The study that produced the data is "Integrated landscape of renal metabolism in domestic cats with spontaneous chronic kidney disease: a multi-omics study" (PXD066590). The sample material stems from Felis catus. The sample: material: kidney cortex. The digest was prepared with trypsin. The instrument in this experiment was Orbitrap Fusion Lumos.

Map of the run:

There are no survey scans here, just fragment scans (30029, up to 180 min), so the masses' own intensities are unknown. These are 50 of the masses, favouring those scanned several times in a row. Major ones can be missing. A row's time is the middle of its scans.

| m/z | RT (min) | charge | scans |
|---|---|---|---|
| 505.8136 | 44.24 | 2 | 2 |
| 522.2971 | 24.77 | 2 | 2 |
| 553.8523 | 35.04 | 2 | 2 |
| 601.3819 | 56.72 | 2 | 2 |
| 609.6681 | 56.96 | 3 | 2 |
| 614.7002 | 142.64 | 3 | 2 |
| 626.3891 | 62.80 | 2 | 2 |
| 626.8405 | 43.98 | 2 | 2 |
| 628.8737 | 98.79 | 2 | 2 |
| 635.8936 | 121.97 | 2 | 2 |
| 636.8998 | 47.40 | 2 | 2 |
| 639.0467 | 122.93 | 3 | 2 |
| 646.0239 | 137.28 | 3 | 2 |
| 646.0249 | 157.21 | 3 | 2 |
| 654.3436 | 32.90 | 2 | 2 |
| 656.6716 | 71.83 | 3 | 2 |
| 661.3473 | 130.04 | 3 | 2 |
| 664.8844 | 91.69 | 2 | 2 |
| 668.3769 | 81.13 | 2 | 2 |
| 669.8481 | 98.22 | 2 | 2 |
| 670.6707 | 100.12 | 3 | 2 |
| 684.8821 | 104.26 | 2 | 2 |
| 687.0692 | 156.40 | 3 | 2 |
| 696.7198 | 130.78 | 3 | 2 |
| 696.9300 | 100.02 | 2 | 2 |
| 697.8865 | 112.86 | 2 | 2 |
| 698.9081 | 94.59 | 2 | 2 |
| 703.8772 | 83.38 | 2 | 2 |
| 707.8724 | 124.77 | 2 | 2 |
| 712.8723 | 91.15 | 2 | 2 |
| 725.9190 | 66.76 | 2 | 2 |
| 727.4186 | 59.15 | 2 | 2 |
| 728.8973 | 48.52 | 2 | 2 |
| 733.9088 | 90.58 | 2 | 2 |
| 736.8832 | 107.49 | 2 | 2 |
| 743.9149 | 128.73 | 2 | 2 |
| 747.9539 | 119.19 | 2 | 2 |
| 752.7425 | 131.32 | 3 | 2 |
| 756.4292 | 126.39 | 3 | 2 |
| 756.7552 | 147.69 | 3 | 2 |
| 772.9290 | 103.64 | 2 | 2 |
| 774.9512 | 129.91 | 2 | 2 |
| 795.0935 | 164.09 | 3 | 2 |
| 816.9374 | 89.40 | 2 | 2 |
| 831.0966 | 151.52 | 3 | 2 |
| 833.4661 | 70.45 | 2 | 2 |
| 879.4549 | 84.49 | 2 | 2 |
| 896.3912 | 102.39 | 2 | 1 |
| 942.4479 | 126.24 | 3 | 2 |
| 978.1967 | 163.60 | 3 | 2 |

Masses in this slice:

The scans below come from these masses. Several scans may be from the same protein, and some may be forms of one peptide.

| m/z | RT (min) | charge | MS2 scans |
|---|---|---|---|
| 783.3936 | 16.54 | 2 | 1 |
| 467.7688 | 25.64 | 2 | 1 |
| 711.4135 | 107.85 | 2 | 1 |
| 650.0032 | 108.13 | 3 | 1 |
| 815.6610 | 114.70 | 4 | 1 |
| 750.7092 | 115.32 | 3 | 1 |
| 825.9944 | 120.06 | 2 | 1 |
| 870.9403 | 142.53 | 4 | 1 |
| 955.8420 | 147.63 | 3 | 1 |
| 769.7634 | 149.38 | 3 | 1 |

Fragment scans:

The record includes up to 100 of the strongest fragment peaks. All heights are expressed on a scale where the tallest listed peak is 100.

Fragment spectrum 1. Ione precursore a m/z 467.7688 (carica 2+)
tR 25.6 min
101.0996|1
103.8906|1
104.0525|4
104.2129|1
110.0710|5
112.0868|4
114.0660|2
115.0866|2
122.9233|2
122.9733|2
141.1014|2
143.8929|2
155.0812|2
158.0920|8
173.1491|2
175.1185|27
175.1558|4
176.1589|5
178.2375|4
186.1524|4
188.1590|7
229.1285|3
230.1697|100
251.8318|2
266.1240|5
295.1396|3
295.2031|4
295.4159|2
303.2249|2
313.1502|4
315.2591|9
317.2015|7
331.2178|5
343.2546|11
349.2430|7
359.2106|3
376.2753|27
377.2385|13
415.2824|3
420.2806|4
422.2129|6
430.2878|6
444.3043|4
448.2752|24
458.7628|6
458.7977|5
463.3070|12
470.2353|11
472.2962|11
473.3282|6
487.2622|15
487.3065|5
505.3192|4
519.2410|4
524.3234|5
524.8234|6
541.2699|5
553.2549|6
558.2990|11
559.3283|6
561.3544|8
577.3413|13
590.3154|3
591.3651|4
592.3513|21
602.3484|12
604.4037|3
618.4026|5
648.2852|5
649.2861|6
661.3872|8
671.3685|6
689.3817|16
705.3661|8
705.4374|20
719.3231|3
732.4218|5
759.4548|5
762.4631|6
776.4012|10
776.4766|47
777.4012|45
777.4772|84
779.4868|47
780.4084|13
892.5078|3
Identified fragments: 175.12 (y1 +R), 487.26 (y5), 558.30 (y6 +A), 377.24 (b1 +[+229.1629]-F), 448.28 (b2 +A), 602.35 (b4 +PG), 689.38 (b5 +S), 158.09 (y1-NH3), 229.13 (y2-NH3), 470.24 (y5-NH3), 541.27 (y6-NH3), 671.37 (b5-H2O), 349.24 (a1), 420.28 (a2), 661.39 (a5), 458.76 (p-H2O^2), 112.09 (R-NH3 immonium), 230.17 (tag ion)
Possible peptides:
- [+229.1629]-FAPGSAR: 95%

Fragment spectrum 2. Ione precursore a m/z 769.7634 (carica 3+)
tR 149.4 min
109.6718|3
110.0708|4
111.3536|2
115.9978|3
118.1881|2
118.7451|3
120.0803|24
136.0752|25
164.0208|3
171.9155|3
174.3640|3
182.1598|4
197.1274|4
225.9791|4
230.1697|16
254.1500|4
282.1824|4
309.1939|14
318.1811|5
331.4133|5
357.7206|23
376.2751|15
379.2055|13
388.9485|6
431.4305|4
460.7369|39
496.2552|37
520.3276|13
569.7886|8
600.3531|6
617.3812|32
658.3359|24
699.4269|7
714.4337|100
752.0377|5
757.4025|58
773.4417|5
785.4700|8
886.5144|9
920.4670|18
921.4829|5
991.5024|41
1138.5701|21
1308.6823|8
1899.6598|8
Identified fragments: 376.28 (y1 +K[+229.1629]), 520.33 (y3 +GS), 617.38 (y4 +P), 309.19 (y4^2), 714.43 (y5 +P), 357.72 (y5^2), 785.47 (y6 +A), 886.51 (y7 +T), 658.34 (b4), 757.40 (b5 +V), 920.47 (b6 +Y), 991.50 (b7 +A), 1138.57 (b8 +F), 1308.68 (b10 +LG), 600.35 (y4-NH3), 318.18 (FLG internal), 120.08 (F immonium), 136.08 (Y immonium), 230.17 (tag ion)
Possible peptides:
- [+229.1629]-ENNAVYAFLGLTAPPGSK[+229.1629]: 99%

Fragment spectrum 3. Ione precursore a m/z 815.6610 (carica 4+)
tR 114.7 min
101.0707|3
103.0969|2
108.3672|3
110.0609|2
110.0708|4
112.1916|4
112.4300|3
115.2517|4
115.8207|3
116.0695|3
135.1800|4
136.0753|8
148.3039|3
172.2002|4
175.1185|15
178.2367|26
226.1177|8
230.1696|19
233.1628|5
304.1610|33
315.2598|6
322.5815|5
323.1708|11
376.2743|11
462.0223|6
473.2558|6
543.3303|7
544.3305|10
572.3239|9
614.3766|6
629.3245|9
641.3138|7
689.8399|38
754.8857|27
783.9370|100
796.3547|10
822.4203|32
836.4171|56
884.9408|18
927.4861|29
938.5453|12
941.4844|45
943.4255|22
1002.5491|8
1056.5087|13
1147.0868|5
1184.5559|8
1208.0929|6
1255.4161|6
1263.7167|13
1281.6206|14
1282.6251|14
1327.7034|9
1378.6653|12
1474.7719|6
Identified fragments: 175.12 (y1 +R), 796.35 (y6), 943.43 (y7 +F), 1056.51 (y8 +I), 1281.62 (y10 +PQ), 641.31 (y10^2), 1378.67 (y11 +P), 689.84 (y11^2), 473.26 (b2 +[+229.1629]-EN), 572.32 (b3 +V), 754.89 (b12^2), 836.42 (b13^2 +Y), 884.94 (b14^2 +P), 941.48 (b15^2 +L), 544.33 (a3), 226.12 (PQ internal), 323.17 (PPQ internal), 101.07 (Q immonium), 136.08 (Y immonium), 230.17 (tag ion), 1282.63 (y10 M+1)
Possible peptides:
- [+229.1629]-ENVPENNRPATGYPLPPQIFNESQYR: 90%

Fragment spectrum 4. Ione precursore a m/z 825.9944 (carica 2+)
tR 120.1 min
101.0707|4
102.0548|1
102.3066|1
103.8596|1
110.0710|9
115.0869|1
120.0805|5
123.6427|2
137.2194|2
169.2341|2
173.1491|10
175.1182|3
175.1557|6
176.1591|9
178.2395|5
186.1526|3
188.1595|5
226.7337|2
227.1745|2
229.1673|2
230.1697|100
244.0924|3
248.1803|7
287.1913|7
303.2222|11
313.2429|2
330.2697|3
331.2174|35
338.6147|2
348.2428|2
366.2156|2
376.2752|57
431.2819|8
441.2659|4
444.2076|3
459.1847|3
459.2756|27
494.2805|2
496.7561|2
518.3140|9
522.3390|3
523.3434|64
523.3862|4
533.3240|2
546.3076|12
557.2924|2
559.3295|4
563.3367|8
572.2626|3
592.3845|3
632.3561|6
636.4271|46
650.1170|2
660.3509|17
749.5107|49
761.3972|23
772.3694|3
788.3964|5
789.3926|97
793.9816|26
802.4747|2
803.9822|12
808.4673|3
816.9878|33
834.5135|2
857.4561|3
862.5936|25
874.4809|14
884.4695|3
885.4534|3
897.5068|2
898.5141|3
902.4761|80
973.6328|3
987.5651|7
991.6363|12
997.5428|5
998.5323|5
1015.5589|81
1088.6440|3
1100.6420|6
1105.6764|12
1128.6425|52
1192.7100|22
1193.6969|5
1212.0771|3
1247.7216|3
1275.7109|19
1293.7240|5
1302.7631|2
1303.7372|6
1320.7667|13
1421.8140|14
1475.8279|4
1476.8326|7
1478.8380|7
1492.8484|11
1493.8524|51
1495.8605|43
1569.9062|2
Identified fragments: 376.28 (y1 +K[+229.1629]), 523.34 (y2 +F), 636.43 (y3 +L), 749.51 (y4 +L), 862.59 (y5 +I), 991.64 (y6 +E), 1105.68 (y7 +N), 1192.71 (y8 +S), 1320.77 (y9 +Q), 331.22 (b1 +[+229.1629]-T), 459.28 (b2 +Q), 546.31 (b3 +S), 660.35 (b4 +N), 789.39 (b5 +E), 902.48 (b6 +I), 1015.56 (b7 +L), 1128.64 (b8 +L), 1275.71 (b9 +F), 973.63 (y6-H2O), 1088.64 (y7-NH3), 1302.76 (y9-H2O), 1303.74 (y9-NH3), 441.27 (b2-H2O), 772.37 (b5-NH3), 884.47 (b6-H2O), 885.45 (b6-NH3), 997.54 (b7-H2O), 998.53 (b7-NH3), 303.22 (a1), 431.28 (a2), 518.31 (a3), 632.36 (a4), 761.40 (a5), 874.48 (a6), 987.57 (a7), 1100.64 (a8), 1247.72 (a9), 816.99 (p-H2O^2), 227.17 (IL internal), 244.09 (NE internal), 444.21 (SNEI internal), 459.18 (QSNE internal), 101.07 (Q immonium), 102.05 (E immonium), 120.08 (F immonium), 230.17 (tag ion)
Possible peptides:
- [+229.1629]-TQSNEILLFK[+229.1629]: 99%

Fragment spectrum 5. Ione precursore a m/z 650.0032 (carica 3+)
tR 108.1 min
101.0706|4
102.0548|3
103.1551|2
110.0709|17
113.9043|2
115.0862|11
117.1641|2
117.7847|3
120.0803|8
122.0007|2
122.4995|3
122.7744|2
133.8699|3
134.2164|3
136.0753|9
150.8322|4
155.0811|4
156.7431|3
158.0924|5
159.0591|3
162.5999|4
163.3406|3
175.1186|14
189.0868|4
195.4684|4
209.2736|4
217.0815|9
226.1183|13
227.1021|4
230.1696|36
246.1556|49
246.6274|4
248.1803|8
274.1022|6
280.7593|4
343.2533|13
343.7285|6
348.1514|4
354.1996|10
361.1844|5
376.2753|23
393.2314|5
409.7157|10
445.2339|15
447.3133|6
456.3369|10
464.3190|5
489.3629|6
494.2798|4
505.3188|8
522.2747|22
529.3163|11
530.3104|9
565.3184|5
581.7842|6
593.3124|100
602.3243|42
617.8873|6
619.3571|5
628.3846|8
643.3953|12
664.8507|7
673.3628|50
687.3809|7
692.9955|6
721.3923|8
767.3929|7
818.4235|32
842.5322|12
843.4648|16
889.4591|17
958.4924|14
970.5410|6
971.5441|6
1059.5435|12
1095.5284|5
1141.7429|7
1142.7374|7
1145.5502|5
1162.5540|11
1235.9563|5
Identified fragments: 175.12 (y1 +R), 246.16 (y2 +A), 361.18 (y3 +D), 602.32 (y6 +GAL), 673.36 (y7 +A), 843.46 (y9 +GL), 958.49 (y10 +D), 1059.54 (y11 +T), 393.23 (b1 +[+229.1629]-Y), 522.27 (b2 +E), 593.31 (b3 +A), 818.42 (b5 +PQ), 889.46 (b6 +A), 1162.55 (b9 +TDG), 158.09 (y1-NH3), 494.28 (a2), 565.32 (a3), 189.09 (TD-CO internal), 217.08 (TD internal), 226.12 (PQ internal), 274.10 (TDG internal), 101.07 (Q immonium), 102.05 (E immonium), 136.08 (Y immonium), 230.17 (tag ion)
Possible peptides:
- [+229.1629]-YEAPQATDGLAGALDAR: 99%

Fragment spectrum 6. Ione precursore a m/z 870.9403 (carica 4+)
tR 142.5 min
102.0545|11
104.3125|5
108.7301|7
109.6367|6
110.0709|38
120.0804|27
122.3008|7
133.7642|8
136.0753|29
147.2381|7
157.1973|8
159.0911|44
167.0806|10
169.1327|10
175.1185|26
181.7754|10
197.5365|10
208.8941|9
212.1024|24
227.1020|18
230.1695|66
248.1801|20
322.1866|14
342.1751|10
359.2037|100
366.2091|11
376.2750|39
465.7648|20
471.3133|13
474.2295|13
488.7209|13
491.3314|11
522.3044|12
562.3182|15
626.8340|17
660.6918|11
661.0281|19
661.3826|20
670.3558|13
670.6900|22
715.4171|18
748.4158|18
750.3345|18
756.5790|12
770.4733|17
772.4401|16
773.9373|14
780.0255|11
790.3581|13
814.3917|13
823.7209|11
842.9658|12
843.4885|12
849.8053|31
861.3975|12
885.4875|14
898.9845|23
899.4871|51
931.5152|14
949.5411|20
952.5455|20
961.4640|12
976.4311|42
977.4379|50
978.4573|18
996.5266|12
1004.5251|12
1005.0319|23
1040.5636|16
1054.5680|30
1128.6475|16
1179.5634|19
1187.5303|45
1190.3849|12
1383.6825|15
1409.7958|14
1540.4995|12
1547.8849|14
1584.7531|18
Identified fragments: 175.12 (y1 +R), 359.20 (y3 +PS), 474.23 (y4 +D), 750.33 (y6 +EF), 976.43 (y8 +PE), 488.72 (y8^2), 1187.53 (y10 +PN), 562.32 (b3 +[+229.1629]-GFQ), 661.38 (b4 +V), 748.42 (b5 +S), 898.98 (b14^2), 1004.53 (b16^2 +PN), 342.18 (y3-NH3), 843.49 (b6-H2O), 931.52 (b7-NH3), 322.19 (ALH internal), 102.05 (E immonium), 110.07 (H immonium), 120.08 (F immonium), 136.08 (Y immonium), 159.09 (W immonium), 230.17 (tag ion), 899.49 (b14^2 M+1), 977.44 (y8 M+1), 1005.03 (b16^2 M+1)
Possible peptides:
- [+229.1629]-GFQVSLSIYALHHNPNVWPNPEEFDPSR picked at isotope +1: 90%

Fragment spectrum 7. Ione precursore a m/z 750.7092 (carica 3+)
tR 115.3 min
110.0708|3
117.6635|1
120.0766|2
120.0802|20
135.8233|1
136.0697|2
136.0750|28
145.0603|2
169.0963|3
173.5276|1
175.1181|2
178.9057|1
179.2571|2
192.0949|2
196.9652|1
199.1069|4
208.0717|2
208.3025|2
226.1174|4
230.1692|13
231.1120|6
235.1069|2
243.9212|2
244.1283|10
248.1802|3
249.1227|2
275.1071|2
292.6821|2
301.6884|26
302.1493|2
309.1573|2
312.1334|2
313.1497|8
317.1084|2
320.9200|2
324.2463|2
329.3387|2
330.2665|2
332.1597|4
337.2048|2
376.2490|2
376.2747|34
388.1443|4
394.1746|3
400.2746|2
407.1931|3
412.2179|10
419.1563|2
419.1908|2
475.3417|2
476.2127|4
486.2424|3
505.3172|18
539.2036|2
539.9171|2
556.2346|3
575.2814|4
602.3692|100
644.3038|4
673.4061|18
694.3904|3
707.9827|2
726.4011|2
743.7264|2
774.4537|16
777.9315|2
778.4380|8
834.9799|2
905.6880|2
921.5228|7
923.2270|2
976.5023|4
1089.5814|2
Identified fragments: 376.27 (y1 +K[+229.1629]), 505.32 (y2 +E), 602.37 (y3 +P), 301.69 (y3^2), 673.41 (y4 +A), 337.20 (y4^2), 774.45 (y5 +T), 921.52 (y6 +F), 145.06 (b2 +SG), 244.13 (b3 +V), 407.19 (b4 +Y), 292.68 (y3-H2O^2), 226.12 (b3-H2O), 476.21 (b5-H2O), 575.28 (b6-H2O), 169.10 (AP internal), 231.11 (FT-H2O internal), 235.11 (AY internal), 249.12 (FT internal), 317.11 (GGSD internal), 120.08 (F immonium), 136.08 (Y immonium), 230.17 (tag ion)
Possible peptides:
- SGVYSVSVGGSDAYFTAPEK[+229.1629]: 90%

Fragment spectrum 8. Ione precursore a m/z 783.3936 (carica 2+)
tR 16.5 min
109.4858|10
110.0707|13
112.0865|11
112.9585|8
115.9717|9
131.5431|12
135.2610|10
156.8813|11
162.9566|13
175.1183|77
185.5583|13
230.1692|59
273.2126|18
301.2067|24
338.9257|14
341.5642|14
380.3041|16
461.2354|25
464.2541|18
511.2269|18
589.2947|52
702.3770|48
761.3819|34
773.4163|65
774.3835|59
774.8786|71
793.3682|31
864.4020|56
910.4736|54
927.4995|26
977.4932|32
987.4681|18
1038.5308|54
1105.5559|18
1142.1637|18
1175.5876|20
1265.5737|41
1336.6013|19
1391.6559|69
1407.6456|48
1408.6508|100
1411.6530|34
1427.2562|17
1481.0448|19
Identified fragments: 175.12 (y1 +R), 793.37 (y6), 864.40 (y7 +A), 977.49 (y8 +I), 1105.56 (y9 +Q), 1265.57 (y10 +C[+57.0215]), 301.21 (b1 +[+229.1629]-A), 461.24 (b2 +C[+57.0215]), 589.29 (b3 +Q), 702.38 (b4 +I), 773.42 (b5 +A), 910.47 (b6 +H), 1038.53 (b7 +Q), 1175.59 (b8 +H), 1391.66 (b10 +TD), 511.23 (y4-NH3), 273.21 (a1), 774.38 (p-H2O^2), 774.88 (p-NH3^2), 110.07 (H immonium), 112.09 (R-NH3 immonium), 230.17 (tag ion)
Possible peptides:
- [+229.1629]-AC[+57.0215]QIAHQHTDR: 99%

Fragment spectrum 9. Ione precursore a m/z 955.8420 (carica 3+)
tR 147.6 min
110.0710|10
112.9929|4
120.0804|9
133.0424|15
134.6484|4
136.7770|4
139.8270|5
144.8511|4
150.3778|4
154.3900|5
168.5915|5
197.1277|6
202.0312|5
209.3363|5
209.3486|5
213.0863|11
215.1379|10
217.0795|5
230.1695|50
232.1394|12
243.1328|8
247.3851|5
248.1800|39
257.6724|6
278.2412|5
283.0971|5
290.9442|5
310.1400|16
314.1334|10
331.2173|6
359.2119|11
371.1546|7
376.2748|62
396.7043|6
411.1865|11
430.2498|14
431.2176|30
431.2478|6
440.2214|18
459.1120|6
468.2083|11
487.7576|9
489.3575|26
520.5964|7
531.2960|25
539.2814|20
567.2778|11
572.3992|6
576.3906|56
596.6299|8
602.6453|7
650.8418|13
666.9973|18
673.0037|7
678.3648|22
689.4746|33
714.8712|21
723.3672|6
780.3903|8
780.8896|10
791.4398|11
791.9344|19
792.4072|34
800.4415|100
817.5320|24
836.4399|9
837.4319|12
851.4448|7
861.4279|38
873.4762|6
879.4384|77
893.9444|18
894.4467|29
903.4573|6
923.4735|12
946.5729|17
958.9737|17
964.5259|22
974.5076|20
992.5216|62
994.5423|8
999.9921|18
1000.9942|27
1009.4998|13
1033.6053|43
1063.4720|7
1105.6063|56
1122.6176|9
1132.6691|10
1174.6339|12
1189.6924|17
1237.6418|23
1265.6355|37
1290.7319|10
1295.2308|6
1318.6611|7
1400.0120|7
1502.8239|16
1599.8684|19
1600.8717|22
Identified fragments: no assignments
Possible peptides: no confident match
Some peaks fit a peptide that may have been co-isolated: [+229.1629]-EATFNSLLC[+57.0215]PPDTGVSEQLSLK[+229.1629]/3 at m/z 955.51, with 376.27 (y1), 430.25 (b2), 489.36 (y2), 531.30 (b3), 576.39 (y3), 678.36 (b4), 689.47 (y4), 792.41 (b5), 817.53 (y5), 879.44 (b6), 946.57 (y6), 992.52 (b7), 1033.61 (y7), 1105.61 (b8), 1189.69 (y9), 1265.64 (b9), 1502.82 (y12)

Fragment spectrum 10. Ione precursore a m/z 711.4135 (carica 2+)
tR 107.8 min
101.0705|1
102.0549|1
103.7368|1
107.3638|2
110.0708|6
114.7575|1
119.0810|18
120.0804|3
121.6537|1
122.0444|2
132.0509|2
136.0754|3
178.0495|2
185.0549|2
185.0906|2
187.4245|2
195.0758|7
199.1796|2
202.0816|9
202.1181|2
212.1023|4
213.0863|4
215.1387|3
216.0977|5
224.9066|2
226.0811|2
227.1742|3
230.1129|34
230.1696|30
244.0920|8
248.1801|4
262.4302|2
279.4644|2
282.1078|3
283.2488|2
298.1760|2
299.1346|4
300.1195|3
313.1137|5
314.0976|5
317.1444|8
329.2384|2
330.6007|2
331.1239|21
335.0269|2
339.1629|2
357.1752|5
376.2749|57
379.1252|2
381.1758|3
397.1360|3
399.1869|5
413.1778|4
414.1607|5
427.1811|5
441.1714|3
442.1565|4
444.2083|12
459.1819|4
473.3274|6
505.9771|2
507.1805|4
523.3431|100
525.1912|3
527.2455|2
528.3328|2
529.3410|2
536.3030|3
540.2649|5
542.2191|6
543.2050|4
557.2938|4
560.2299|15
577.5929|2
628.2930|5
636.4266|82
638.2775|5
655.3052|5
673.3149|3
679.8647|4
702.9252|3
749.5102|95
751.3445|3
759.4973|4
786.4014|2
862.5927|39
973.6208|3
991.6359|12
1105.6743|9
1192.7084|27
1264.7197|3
Against scan 4, this peptide measures about 229.16 Da lighter. Recurring here: that scan's y1, y2, y3, y4, y5, y6, y7 and y8. Shifted by that mass: that scan's b2 to 230.11, b3 to 317.14, b5 to 560.23, b6 to 673.31, b7 to 786.40.
Identified fragments: 376.27 (y1 +K[+229.1629]), 523.34 (y2 +F), 636.43 (y3 +L), 749.51 (y4 +L), 862.59 (y5 +I), 991.64 (y6 +E), 1105.67 (y7 +N), 1192.71 (y8 +S), 230.11 (b2 +TQ), 317.14 (b3 +S), 560.23 (b5 +NE), 673.31 (b6 +I), 786.40 (b7 +L), 973.62 (y6-H2O), 212.10 (b2-H2O), 213.09 (b2-NH3), 299.13 (b3-H2O), 300.12 (b3-NH3), 413.18 (b4-H2O), 414.16 (b4-NH3), 542.22 (b5-H2O), 543.21 (b5-NH3), 655.31 (b6-H2O), 202.12 (a2), 199.18 (IL-CO internal), 202.08 (SN internal), 216.10 (QS internal), 226.08 (NE-H2O internal), 227.17 (IL internal), 244.09 (NE internal), 313.11 (SNE-H2O internal), 331.12 (SNE internal), 339.16 (NEI-H2O internal), 357.18 (NEI internal), 444.21 (SNEI internal), 459.18 (QSNE internal), 101.07 (Q immonium), 102.05 (E immonium), 120.08 (F immonium), 230.17 (tag ion)
Possible peptides:
- TQSNEILLFK[+229.1629]: 99%

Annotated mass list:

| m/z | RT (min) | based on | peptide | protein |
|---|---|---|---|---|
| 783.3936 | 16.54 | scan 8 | [+229.1629]-AC[+57.0215]QIAHQHTDR | CYP4A11 |
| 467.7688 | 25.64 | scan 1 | [+229.1629]-FAPGSAR | CYP4A11 |
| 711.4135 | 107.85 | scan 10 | TQSNEILLFK[+229.1629] | CRP |
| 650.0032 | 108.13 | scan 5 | [+229.1629]-YEAPQATDGLAGALDAR | TOM1 |
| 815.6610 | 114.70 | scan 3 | [+229.1629]-ENVPENNRPATGYPLPPQIFNESQYR | SH3BGRL |
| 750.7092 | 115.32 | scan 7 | SGVYSVSVGGSDAYFTAPEK[+229.1629] | CRP |
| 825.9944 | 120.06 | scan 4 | [+229.1629]-TQSNEILLFK[+229.1629] | CRP |
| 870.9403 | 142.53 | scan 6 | [+229.1629]-GFQVSLSIYALHHNPNVWPNPEEFDPSR picked at isotope +1 | CYP4A11 |
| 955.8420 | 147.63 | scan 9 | unassigned | - |
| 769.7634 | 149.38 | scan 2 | [+229.1629]-ENNAVYAFLGLTAPPGSK[+229.1629] | SH3BGRL |

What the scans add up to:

- Scans 1, 6 and 8: 3 peptides of Cytochrome P450 family 4 subfamily A member 11 (CYP4A11, A0ABI7ZPL5). These scans cover residues 255-265 and 408-442 of its 510 residues.
- Scans 2 and 3: 2 peptides of SH3 domain-binding glutamic acid-rich-like protein 1 (SH3BGRL, A0ABI7VRT6). These scans cover residues 51-76 and 87-104 of its 172 residues.
- Scans 4, 7 and 10: 2 peptides of Pentraxin family member (CRP, A0ABI7XJI2). These scans cover residues 75-84 and 87-106 of its 223 residues.